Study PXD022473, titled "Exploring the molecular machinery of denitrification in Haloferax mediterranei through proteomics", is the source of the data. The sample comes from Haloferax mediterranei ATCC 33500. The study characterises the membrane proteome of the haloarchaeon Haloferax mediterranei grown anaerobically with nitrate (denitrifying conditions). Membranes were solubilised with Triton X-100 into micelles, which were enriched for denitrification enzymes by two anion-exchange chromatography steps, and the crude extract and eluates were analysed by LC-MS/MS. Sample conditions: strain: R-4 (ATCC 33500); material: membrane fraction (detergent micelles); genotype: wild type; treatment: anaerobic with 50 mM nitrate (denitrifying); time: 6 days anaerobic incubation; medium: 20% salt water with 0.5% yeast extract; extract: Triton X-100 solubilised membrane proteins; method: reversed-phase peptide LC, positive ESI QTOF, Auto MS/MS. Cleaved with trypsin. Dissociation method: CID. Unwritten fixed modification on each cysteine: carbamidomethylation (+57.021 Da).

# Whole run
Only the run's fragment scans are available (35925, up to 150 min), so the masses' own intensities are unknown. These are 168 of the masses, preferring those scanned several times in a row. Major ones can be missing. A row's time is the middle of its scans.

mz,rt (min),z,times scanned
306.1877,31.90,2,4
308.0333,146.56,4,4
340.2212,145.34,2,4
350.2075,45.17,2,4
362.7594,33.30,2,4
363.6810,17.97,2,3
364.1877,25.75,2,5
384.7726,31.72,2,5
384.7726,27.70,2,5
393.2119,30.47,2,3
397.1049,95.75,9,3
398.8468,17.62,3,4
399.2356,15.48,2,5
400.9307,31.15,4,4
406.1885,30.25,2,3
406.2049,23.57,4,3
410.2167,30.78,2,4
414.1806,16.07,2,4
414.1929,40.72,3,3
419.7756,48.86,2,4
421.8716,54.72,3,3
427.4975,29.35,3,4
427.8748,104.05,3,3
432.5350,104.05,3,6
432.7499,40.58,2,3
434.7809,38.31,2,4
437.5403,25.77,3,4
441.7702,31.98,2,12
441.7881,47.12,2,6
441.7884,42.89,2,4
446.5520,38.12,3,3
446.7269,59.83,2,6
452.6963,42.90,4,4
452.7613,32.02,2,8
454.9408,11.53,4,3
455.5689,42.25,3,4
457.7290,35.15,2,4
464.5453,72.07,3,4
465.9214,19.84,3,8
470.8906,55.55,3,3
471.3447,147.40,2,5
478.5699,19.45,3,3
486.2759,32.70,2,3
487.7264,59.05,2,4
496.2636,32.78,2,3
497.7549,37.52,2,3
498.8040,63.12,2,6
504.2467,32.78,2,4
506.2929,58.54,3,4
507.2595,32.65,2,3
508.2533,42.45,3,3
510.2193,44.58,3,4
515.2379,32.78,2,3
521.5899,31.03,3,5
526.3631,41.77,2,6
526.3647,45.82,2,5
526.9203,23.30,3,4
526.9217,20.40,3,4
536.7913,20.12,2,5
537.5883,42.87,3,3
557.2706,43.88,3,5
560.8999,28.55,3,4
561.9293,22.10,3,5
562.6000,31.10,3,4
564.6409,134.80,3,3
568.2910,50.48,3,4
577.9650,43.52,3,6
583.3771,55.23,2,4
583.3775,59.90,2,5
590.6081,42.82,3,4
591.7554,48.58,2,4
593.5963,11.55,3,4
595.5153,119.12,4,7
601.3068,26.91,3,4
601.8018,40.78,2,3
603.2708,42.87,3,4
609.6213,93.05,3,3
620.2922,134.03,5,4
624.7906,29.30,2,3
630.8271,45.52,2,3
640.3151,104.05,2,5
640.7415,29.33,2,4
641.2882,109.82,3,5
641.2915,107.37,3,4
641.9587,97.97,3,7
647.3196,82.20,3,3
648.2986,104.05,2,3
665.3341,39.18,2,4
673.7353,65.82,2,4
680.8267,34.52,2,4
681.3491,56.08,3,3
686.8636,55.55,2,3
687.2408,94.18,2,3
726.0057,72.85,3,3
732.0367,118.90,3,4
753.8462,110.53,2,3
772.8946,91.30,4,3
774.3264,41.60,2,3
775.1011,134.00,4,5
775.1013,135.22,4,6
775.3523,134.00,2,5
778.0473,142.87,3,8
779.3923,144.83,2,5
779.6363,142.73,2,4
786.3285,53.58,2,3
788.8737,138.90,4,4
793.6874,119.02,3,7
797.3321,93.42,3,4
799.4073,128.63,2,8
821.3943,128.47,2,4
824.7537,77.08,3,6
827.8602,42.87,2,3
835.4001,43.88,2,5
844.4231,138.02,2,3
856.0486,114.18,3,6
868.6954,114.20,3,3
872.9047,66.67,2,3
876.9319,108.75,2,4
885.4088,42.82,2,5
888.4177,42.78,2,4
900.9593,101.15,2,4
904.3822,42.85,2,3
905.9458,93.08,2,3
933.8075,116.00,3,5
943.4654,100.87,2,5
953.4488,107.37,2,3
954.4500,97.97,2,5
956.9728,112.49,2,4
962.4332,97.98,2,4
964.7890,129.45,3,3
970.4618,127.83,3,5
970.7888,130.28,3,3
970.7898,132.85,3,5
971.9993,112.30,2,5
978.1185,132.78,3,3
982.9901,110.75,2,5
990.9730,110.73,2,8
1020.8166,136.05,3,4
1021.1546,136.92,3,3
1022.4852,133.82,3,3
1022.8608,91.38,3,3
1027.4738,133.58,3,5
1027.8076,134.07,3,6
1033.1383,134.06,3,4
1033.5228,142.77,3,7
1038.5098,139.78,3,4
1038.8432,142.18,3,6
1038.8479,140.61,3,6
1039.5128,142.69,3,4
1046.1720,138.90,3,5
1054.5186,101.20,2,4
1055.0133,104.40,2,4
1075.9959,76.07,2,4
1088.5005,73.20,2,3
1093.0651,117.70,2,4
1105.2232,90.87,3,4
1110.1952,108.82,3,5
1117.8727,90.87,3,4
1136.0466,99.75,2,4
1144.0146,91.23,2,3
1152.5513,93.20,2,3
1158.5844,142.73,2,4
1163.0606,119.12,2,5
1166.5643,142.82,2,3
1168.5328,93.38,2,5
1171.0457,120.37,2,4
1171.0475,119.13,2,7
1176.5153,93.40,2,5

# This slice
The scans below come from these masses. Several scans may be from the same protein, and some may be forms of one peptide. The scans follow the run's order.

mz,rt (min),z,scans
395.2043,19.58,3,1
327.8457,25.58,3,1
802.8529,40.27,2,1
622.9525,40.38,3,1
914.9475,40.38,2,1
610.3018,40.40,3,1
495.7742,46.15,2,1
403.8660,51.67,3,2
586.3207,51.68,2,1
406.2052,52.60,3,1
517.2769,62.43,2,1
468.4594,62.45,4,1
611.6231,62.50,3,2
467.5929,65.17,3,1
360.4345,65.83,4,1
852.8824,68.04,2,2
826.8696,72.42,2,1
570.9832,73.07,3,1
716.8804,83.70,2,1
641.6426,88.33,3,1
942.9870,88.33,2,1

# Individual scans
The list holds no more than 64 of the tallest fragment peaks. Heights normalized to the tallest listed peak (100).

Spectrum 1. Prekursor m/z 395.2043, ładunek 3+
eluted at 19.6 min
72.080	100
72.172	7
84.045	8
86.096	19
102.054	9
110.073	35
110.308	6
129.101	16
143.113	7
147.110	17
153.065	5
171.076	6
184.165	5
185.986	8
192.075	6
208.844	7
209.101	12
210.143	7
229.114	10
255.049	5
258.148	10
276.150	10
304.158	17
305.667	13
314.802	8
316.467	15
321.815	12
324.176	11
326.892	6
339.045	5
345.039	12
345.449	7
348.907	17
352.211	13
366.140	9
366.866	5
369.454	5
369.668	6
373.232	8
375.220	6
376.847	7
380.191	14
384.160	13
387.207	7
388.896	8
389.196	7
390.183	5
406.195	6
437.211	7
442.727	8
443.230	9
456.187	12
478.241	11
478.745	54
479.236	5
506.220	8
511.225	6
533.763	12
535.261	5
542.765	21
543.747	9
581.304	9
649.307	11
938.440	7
Top candidate: VEAHVSDAVEK [0.99]
Matched peaks:
imm(V) 72.08
imm(E-H2O) 84.05
imm(E) 102.05
imm(H) 110.07
y1-H2O+ 129.10
y1+ 147.11
b2+ 229.11
y2-H2O+ 258.15
y2+ 276.15
b7++ 369.67
y3+ 375.22
p-H2O+++ 389.20
b4+ 437.21
y8++ 442.73
y8++ isotope 443.23
y9++ 478.24
y10-H2O++ 533.76
y10++ 542.77
y9-NH3+ 938.44

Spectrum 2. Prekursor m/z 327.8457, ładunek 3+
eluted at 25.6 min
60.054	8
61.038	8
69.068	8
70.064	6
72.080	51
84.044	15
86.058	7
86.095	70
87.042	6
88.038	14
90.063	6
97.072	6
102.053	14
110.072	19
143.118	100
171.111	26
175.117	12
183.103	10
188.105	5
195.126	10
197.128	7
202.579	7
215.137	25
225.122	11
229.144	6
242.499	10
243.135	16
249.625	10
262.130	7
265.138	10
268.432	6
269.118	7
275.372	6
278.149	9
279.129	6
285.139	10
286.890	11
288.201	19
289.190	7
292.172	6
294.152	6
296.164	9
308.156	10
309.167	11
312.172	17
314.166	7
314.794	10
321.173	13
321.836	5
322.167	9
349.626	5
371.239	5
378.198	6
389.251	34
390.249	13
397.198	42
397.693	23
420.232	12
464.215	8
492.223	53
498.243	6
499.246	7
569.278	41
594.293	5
Top candidate: GIELAADHR [0.85]; else none of these [0.15]
Matched peaks:
imm(E-H2O) 84.04
imm(L/I) 86.10
imm(D) 88.04
imm(E) 102.05
imm(H) 110.07
a2+ 143.12
b2+ 171.11
y1+ 175.12
y4++ 249.63
y5++ 285.14
y2+ 312.17
int. ELA 314.17
p-H2O+++ 321.84
p-NH3+++ 322.17
y7-H2O++ 397.20
y7-NH3++ 397.69
y4+ 498.24
y5+ 569.28

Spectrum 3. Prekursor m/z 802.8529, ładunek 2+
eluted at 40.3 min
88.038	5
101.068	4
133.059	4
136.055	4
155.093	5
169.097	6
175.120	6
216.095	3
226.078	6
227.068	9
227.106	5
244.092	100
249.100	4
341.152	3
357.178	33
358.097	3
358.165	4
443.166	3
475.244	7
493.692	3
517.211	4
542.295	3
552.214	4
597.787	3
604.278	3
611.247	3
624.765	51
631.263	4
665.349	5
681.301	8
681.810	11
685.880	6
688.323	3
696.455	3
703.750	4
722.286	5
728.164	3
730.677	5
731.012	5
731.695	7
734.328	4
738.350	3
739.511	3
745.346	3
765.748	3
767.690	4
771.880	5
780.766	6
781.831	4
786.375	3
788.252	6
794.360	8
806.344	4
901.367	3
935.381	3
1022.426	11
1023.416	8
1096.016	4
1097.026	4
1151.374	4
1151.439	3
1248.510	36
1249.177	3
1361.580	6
Top candidate: DQLPESESDENWR [0.90]
Matched peaks:
a1+ 88.04
y1+ 175.12
a2+ 216.10
b2-H2O+ 226.08
b2-NH3+ 227.07
b2+ 244.09
b3+ 357.18
y3+ 475.24
y4+ 604.28
y10++ 624.77
y11++ 681.30
y6+ 806.34
y7+ 935.38
y8+ 1022.43
y9+ 1151.44
y10+ 1248.51
y11+ 1361.58

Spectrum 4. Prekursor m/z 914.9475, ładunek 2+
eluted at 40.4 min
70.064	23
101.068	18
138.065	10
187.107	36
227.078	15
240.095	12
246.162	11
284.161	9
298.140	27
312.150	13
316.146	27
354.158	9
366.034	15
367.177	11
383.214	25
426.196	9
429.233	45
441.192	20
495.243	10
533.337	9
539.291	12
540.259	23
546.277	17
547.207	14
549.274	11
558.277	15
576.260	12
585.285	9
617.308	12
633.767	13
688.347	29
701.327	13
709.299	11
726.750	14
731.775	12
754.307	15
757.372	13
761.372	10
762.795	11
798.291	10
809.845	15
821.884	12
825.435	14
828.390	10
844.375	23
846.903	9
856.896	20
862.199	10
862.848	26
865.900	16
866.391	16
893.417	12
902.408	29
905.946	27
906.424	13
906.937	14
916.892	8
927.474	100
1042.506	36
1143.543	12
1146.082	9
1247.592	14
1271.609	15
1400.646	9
Top candidate: VSEIEQTDPAAAAYHAR [0.99]
Matched peaks:
imm(P) 70.06
b2+ 187.11
b3-H2O+ 298.14
b3+ 316.15
y3+ 383.21
b4+ 429.23
b5-H2O+ 540.26
y4+ 546.28
b5+ 558.28
y5+ 617.31
y6+ 688.35
y14++ 757.37
y15++ 821.88
y16-NH3++ 856.90
b8+ 902.41
p-H2O++ 905.95
p-NH3++ 906.42
y9+ 927.47
y10+ 1042.51
y11+ 1143.54
y12+ 1271.61
y13+ 1400.65

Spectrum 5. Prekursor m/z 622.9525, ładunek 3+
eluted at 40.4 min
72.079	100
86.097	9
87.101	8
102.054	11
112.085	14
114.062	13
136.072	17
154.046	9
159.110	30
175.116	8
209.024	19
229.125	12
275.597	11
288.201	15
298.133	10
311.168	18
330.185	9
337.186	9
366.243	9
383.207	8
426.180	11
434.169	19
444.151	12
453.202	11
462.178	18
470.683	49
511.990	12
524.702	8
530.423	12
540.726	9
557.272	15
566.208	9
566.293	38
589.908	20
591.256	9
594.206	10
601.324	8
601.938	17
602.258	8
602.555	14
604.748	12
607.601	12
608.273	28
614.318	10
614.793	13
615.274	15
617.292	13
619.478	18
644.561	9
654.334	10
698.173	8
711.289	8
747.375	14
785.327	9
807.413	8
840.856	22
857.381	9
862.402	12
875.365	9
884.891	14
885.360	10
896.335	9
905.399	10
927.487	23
Top candidate: VSEIEQTDPAAAAYHAR and a calcium ion in place of two protons (+37.947 Da), position not fixed by the fragments [0.40]; else none of these [0.60]
Matched peaks:
imm(V) 72.08
imm(L/I) 86.10
imm(E) 102.05
imm(R-NH3) 112.09
imm(Y) 136.07
a2+ 159.11
y1+ 175.12
y2-NH3+ 229.13
b3-H2O+ 298.13
int. PAAA 311.17
y3+ 383.21
y10++ 540.73
y11++ 591.26
y13-NH3++ 711.29
y15++ 840.86
y16-H2O++ 875.37
y9+ 927.49

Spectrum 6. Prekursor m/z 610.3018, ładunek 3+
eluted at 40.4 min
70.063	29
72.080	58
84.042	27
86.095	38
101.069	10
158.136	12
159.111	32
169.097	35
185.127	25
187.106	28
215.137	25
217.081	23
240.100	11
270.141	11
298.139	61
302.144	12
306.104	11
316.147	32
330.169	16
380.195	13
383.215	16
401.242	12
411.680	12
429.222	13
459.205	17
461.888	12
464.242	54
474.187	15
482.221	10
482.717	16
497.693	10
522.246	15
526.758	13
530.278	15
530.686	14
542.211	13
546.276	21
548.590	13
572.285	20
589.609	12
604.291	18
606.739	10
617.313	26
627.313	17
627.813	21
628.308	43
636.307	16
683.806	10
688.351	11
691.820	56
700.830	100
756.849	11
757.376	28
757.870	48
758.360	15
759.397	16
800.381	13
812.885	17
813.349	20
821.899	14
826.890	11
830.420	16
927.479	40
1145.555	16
The same neutral mass as scan 4, at another charge and at about the same time. Shared peaks include that scan's b3+, y3+, y4+, y5+, y6+, y9+, y14++ and y15++.
Top candidate: VSEIEQTDPAAAAYHAR [0.99]
Matched peaks:
imm(P) 70.06
imm(V) 72.08
imm(L/I) 86.10
imm(Q) 101.07
a2+ 159.11
b2-H2O+ 169.10
b2+ 187.11
int. SE 217.08
b3-H2O+ 298.14
b3+ 316.15
y7++ 380.20
y3+ 383.22
int. SEIE 459.21
y9++ 464.24
y4+ 546.28
y11++ 572.29
p-H2O+++ 604.29
y5+ 617.31
y12-H2O++ 627.31
y12-H2O++ isotope 627.81
y12++ 636.31
y6+ 688.35
y13-H2O++ 691.82
y13++ 700.83
y14++ 757.38
y7+ 759.40
y15-H2O++ 812.89
y15++ 821.90
y8+ 830.42
y9+ 927.48

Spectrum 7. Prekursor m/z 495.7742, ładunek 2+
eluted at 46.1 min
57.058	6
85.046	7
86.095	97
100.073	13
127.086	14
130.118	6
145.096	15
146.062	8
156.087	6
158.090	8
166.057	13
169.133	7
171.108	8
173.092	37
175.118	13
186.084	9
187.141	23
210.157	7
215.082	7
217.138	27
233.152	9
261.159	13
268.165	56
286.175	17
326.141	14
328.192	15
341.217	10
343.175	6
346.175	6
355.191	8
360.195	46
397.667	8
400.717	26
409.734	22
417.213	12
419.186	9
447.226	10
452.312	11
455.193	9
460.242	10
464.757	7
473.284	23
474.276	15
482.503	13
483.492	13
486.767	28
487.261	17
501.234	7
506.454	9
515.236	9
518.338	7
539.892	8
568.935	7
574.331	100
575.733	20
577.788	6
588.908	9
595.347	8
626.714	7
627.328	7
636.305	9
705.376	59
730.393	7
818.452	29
Top candidate: ATLMTLGQR [0.99]
Matched peaks:
imm(L/I) 86.10
a2+ 145.10
y1-NH3+ 158.09
b2+ 173.09
y1+ 175.12
b3-H2O+ 268.17
b3+ 286.18
y3-NH3+ 343.18
y3+ 360.20
y7++ 409.73
b4+ 417.21
int. TLMT 447.23
y4+ 473.28
p-H2O++ 486.77
p-NH3++ 487.26
y5+ 574.33
y6+ 705.38
y7+ 818.45

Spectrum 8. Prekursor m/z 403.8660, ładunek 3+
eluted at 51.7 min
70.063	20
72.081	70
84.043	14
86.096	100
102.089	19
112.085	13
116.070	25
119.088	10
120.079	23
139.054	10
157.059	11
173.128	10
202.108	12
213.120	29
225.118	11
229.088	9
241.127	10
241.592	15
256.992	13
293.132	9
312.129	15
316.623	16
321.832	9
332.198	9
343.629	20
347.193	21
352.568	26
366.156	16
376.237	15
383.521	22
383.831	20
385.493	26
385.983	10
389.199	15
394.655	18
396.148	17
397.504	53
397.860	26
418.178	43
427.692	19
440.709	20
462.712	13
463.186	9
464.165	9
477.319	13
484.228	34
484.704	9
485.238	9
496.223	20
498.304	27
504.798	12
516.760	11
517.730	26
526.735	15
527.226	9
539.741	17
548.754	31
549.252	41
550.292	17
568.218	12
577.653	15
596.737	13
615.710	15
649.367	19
Top candidate: none found

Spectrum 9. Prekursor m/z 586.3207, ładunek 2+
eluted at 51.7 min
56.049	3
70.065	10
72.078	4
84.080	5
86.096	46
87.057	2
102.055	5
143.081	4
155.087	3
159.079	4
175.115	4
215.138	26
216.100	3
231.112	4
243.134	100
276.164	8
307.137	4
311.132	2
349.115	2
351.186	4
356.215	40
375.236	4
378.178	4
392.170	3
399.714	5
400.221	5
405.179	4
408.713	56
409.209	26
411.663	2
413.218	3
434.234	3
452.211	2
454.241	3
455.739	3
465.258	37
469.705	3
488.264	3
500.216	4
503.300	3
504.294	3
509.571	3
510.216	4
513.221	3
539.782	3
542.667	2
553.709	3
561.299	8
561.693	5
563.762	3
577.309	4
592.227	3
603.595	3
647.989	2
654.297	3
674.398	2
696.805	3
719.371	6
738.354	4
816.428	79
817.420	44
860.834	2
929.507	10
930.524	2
Top candidate: LELPGTGETVR [0.95]
Matched peaks:
imm(P) 70.07
imm(L/I) 86.10
imm(E) 102.06
a2+ 215.14
int. GTG 216.10
b2+ 243.13
y7-H2O++ 351.19
b3+ 356.22
y3+ 375.24
y8-H2O++ 399.71
y8++ 408.71
y9++ 465.26
y5+ 561.30
p-H2O++ 577.31
y7+ 719.37
y8+ 816.43
y9+ 929.51

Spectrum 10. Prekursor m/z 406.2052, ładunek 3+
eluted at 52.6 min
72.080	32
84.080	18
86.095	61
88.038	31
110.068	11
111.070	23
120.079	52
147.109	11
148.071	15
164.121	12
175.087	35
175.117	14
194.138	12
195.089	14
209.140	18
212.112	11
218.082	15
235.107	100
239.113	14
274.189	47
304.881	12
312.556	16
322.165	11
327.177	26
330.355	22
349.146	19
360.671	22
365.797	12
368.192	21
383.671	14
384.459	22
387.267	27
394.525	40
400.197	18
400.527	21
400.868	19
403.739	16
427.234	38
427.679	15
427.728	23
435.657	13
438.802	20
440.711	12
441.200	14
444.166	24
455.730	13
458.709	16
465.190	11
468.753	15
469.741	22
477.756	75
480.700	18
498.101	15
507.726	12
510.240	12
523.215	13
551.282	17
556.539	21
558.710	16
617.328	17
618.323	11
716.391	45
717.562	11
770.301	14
Top candidate: DFTHVDDIVR [0.99]
Matched peaks:
imm(V) 72.08
imm(L/I) 86.10
a1+ 88.04
imm(F) 120.08
y1+ 175.12
y3++ 194.14
a2+ 235.11
int. TH 239.11
y2+ 274.19
b6-H2O++ 349.15
y3+ 387.27
p-H2O+++ 400.20
p-NH3+++ 400.53
y7++ 427.23
y8-H2O++ 468.75
y8++ 477.76
y9++ 551.28
y5+ 617.33
y6+ 716.39

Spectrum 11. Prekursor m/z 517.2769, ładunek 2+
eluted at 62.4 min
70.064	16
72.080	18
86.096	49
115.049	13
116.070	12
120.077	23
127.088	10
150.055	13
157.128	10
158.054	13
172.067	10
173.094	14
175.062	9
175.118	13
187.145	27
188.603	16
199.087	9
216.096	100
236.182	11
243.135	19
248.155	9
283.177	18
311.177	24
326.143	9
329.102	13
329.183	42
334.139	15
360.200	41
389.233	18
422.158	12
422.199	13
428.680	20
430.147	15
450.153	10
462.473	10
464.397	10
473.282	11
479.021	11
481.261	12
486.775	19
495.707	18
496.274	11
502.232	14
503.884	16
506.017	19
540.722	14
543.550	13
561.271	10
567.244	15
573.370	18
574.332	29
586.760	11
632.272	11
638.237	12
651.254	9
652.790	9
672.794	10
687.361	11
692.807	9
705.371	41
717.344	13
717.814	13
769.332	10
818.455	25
Compared with scan 7, the neutral mass is about 43.01 Da heavier. Recurring here: scan 7's y1+, y3+, y4+, y5+, y6+ and y7+. Moved by the same mass: scan 7's b2+ to 216.10, b3+ to 329.18.
Top candidate: (carb)-ATLMTLGQR [0.90]
Matched peaks:
imm(L/I) 86.10
b1+ 115.05
y1+ 175.12
b2+ 216.10
b3-H2O+ 311.18
b3+ 329.18
y3+ 360.20
y4+ 473.28
b5+ 561.27
y5+ 574.33
y6-H2O+ 687.36
y6+ 705.37
y7+ 818.46

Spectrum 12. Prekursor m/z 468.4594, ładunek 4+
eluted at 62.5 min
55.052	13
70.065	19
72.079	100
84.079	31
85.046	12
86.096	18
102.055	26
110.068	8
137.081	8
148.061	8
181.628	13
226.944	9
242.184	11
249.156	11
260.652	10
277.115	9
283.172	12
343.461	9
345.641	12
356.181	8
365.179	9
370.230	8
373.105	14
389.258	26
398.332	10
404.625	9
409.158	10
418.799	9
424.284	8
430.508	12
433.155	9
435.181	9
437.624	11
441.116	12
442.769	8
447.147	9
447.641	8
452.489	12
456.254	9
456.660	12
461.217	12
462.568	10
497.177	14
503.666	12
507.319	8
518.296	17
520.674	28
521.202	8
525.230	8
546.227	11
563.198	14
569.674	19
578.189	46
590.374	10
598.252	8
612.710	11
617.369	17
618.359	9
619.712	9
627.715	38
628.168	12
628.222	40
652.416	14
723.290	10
Top candidate: KLFEVVDSGGWSEHNE + a potassium ion in place of a proton (+37.956 Da) (site open) [0.30]; else none of these [0.70]
Matched peaks:
imm(V) 72.08
imm(K-NH3) 84.08
imm(L/I) 86.10
imm(E) 102.06
imm(H) 110.07
y1+ 148.06
b2+ 242.18
b3+ 389.26
int. WSE(k) 441.12
b4+ 518.30
y9++ 520.67
y10-NH3++ 569.67
y10++ 578.19
b5+ 617.37
y11++ 627.72
y11++ isotope 628.22

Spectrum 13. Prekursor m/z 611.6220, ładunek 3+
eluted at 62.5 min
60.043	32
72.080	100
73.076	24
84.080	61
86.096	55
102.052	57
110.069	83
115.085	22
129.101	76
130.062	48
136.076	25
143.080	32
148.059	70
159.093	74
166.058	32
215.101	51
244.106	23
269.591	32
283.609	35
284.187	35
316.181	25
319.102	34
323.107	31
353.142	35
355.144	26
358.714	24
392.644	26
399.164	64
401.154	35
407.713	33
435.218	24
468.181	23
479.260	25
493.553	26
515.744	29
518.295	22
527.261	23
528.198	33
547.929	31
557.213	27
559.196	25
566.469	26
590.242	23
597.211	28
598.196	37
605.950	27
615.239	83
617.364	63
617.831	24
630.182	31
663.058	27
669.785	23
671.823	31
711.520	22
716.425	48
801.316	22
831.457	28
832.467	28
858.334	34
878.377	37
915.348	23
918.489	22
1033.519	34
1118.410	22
Top candidate: KLFEVVDSGGWSEHNE [0.99]
Matched peaks:
imm(S) 60.04
imm(V) 72.08
imm(K-NH3) 84.08
imm(L/I) 86.10
imm(H) 110.07
y1+ 148.06
imm(W) 159.09
int. VD 215.10
int. GW 244.11
b6++ 358.71
y6-NH3++ 392.64
y3+ 399.16
y6++ 401.15
b7-NH3++ 407.71
int. SEHN 468.18
b9-H2O++ 479.26
b4+ 518.30
y4+ 528.20
y5-NH3+ 598.20
p-NH3+++ 605.95
y5+ 615.24
b5+ 617.36
b6+ 716.43
y6+ 801.32
b7+ 831.46
b7+ isotope 832.47
y7+ 858.33
y8+ 915.35
b8+ 918.49

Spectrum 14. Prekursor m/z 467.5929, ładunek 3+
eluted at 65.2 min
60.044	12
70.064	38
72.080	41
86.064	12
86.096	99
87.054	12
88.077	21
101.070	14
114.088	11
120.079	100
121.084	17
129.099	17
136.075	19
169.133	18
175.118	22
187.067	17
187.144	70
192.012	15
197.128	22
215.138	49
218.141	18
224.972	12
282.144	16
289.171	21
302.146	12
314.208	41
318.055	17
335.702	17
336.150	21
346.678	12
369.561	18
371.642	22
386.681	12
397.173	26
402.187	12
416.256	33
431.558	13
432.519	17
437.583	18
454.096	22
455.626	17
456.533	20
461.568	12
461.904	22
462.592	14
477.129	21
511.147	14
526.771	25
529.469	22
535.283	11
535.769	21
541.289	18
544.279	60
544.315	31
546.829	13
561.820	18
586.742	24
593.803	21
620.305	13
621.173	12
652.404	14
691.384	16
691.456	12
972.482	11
Top candidate: TLVPPSDFQQLR [0.99]
Matched peaks:
imm(S) 60.04
imm(P) 70.06
imm(V) 72.08
imm(L/I) 86.10
imm(Q) 101.07
imm(F) 120.08
imm(F) isotope 121.08
y1+ 175.12
a2+ 187.14
b2-H2O+ 197.13
b2+ 215.14
int. PPS 282.14
b3+ 314.21
y3+ 416.26
p-NH3+++ 461.90
y9-H2O++ 535.28
y9-NH3++ 535.77
y9++ 544.28
y4+ 544.32
y10++ 593.80
y5+ 691.38
y8-H2O+ 972.48

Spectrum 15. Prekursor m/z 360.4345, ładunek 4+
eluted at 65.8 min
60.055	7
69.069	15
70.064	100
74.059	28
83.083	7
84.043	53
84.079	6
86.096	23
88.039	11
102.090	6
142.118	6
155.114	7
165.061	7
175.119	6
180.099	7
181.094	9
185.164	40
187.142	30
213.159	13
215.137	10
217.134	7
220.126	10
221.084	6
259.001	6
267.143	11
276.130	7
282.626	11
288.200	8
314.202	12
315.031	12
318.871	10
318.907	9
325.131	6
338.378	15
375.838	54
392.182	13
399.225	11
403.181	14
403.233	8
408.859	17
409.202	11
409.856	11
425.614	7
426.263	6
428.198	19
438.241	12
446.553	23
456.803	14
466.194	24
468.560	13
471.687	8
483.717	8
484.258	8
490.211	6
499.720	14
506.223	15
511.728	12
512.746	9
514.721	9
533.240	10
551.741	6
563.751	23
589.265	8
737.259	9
Top candidate: unassigned

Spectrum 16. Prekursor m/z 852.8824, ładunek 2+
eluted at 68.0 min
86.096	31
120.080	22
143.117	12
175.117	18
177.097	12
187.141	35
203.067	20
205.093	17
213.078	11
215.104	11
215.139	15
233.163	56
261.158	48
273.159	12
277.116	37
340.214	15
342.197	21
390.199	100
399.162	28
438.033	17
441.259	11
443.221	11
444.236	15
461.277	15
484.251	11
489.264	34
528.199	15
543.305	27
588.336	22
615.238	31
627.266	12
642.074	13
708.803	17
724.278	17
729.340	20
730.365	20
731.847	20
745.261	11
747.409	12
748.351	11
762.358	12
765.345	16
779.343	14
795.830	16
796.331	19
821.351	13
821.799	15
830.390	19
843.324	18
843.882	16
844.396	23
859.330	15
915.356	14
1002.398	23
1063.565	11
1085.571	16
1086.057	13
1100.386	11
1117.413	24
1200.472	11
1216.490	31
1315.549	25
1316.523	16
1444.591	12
Relative to scan 13, this peptide measures about 128.09 Da lighter. Recurring here: that scan's y3+, y4+, y5+ and y8+. Moved by the same mass: that scan's b4+ to 390.20 (b3+ here), b5+ to 489.26 (b4+ here), b6+ to 588.34 (b5+ here).
Top candidate: LFEVVDSGGWSEHNE [0.99]
Matched peaks:
imm(L/I) 86.10
imm(F) 120.08
int. DS 203.07
int. VD 215.10
a2+ 233.16
b2+ 261.16
int. FE 277.12
b3+ 390.20
y3+ 399.16
a4+ 461.28
b4+ 489.26
y4+ 528.20
b5+ 588.34
y5+ 615.24
b14++ 779.34
y14++ 796.33
p-H2O++ 843.88
y8+ 915.36
y9+ 1002.40
y10-NH3+ 1100.39
y10+ 1117.41
y11+ 1216.49
y12+ 1315.55
y13+ 1444.59

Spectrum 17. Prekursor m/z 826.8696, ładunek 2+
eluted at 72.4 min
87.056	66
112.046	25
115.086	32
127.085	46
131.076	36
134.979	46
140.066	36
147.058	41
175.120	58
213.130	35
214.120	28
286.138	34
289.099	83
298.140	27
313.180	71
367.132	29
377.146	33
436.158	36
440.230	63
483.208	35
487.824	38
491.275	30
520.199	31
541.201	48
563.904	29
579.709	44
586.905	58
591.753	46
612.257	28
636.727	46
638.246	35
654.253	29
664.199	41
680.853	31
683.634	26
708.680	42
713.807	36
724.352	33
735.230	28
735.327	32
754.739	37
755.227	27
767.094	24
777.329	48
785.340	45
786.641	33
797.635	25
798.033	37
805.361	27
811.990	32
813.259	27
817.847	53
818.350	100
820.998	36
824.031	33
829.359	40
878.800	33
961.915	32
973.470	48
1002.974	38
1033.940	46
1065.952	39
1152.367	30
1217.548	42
Top candidate: unassigned

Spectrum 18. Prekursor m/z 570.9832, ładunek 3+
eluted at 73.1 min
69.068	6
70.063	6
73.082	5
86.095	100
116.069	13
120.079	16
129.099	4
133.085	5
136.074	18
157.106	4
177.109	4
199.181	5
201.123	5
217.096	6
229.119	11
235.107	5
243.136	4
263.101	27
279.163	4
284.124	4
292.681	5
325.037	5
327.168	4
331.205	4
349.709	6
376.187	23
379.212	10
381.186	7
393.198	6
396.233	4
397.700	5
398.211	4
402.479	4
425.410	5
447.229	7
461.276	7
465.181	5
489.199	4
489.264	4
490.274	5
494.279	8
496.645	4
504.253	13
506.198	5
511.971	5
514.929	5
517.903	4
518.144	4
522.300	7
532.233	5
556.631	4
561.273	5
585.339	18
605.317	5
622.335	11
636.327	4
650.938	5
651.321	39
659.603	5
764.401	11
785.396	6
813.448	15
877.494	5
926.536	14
Top candidate: LRVDTIDLYQLHQP [0.90]
Matched peaks:
imm(P) 70.06
imm(L/I) 86.10
y1+ 116.07
imm(Y) 136.07
b6++ 349.71
int. QLH 379.21
y3+ 381.19
y6++ 393.20
y4+ 494.28
b5+ 585.34
y10-H2O++ 605.32
y5+ 622.34
y6+ 785.40
b7+ 813.45
b8+ 926.54

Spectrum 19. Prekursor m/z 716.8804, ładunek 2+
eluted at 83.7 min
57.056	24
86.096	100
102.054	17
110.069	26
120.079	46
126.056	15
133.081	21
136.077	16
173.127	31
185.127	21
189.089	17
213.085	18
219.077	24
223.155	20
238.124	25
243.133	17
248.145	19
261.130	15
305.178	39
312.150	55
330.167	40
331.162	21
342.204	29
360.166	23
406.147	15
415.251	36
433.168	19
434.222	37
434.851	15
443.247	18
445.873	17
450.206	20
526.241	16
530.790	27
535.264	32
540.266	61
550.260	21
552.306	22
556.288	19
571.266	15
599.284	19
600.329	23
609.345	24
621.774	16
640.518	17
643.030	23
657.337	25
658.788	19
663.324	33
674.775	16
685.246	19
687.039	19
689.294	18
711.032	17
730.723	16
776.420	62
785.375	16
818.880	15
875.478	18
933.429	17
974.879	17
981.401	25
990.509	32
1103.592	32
Top candidate: ESLLDVIQTETGK [0.99]
Matched peaks:
imm(L/I) 86.10
a1+ 102.05
a2+ 189.09
y3+ 305.18
b3-H2O+ 312.15
b3+ 330.17
a4+ 415.25
y4+ 434.22
b4+ 443.25
y5+ 535.26
b5-H2O+ 540.27
y10++ 552.31
y11-NH3++ 600.33
b6+ 657.34
y6+ 663.32
y7+ 776.42
y8+ 875.48
y9+ 990.51
y10+ 1103.59

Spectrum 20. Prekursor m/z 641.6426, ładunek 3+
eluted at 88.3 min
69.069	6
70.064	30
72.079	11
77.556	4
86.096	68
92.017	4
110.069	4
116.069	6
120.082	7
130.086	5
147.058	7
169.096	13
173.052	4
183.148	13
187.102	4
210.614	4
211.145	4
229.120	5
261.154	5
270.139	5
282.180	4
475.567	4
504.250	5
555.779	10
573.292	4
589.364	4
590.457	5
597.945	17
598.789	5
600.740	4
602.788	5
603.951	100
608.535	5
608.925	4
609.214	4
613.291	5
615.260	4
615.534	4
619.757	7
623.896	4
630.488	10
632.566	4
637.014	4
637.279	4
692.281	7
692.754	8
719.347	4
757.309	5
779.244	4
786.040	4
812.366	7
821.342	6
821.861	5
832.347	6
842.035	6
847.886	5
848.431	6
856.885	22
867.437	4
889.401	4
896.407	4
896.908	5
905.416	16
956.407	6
Top candidate: unassigned

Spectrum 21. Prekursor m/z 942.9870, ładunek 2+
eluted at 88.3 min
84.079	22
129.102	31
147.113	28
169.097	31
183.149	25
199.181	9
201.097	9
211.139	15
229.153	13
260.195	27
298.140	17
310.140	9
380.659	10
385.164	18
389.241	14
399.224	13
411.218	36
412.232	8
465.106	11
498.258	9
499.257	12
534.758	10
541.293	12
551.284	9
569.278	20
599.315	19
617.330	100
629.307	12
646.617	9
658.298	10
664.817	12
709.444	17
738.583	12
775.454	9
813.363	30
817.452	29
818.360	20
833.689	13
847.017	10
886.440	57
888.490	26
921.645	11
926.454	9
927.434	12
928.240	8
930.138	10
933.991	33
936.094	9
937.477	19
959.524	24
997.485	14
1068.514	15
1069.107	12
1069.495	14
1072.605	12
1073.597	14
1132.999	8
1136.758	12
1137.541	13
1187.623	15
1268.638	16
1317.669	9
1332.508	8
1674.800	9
Top candidate: IPAESAEDLAASLPMEIK [0.99]
Matched peaks:
y1-H2O+ 129.10
y1+ 147.11
int. PA 169.10
a2+ 183.15
y2+ 260.20
int. PAE 298.14
y3+ 389.24
b4+ 411.22
b5+ 498.26
b6-H2O+ 551.28
y5-H2O+ 599.32
y5+ 617.33
b8+ 813.36
y7+ 817.45
y17++ 886.44
y8+ 888.49
b9+ 926.45
p-H2O++ 933.99
y9+ 959.52
b10+ 997.49
b11+ 1068.51
y10+ 1072.61
b12-H2O+ 1137.54
y11+ 1187.62
b13+ 1268.64
y16+ 1674.80

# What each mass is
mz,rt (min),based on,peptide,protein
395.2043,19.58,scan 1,VEAHVSDAVEK,gabD2
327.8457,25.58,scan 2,GIELAADHR,a variant or close relative of galE
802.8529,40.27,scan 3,DQLPESESDENWR,DUF2267 domain-containing protein (I3R5H2)
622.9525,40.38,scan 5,"VSEIEQTDPAAAAYHAR and a calcium ion in place of two protons (+37.947 Da), position not fixed by the fragments (only a guess)","DUF2267 domain-containing protein (I3R5H2), if the peptide is right"
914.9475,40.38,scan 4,VSEIEQTDPAAAAYHAR,DUF2267 domain-containing protein (I3R5H2)
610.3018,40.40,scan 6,VSEIEQTDPAAAAYHAR,DUF2267 domain-containing protein (I3R5H2)
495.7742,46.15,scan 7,ATLMTLGQR,DUF2267 domain-containing protein (I3R5H2)
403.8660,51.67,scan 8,unknown,-
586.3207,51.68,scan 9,LELPGTGETVR,DUF2267 domain-containing protein (I3R5H2)
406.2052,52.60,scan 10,DFTHVDDIVR,galE
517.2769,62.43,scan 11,(carb)-ATLMTLGQR,DUF2267 domain-containing protein (I3R5H2)
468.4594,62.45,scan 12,"KLFEVVDSGGWSEHNE plus a potassium ion in place of a proton (+37.956 Da), site not determined (only a guess)","DUF2267 domain-containing protein (I3R5H2), if the peptide is right"
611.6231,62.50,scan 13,KLFEVVDSGGWSEHNE,DUF2267 domain-containing protein (I3R5H2)
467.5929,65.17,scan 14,TLVPPSDFQQLR,DUF2267 domain-containing protein (I3R5H2)
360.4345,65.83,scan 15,unknown,-
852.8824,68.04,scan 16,LFEVVDSGGWSEHNE,DUF2267 domain-containing protein (I3R5H2)
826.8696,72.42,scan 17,unknown,-
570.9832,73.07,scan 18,LRVDTIDLYQLHQP,yccK
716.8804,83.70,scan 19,ESLLDVIQTETGK,gabD2
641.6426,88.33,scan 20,unknown,-
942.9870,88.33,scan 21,IPAESAEDLAASLPMEIK,DUF2267 domain-containing protein (I3R5H2)

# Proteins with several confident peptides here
- Scans 1 and 19: 2 peptides of Aldehyde dehydrogenase (gabD2, I3R7V3). These scans cover residues 90-102 and 342-352 of its 521 residues.
- Scans 2 and 10: 2 peptides of NAD-dependent epimerase/dehydratase family protein (galE, I3R6G8) or of its close relatives.
- Scans 3, 4, 6, 7, 9, 11, 13, 14, 16 and 21: 8 peptides of DUF2267 domain-containing protein (HFX_1777, I3R5H2). These scans cover residues 14-24, 28-54, 77-93 and 101-141 of its 141 residues. Scans 5 and 12 may belong here too.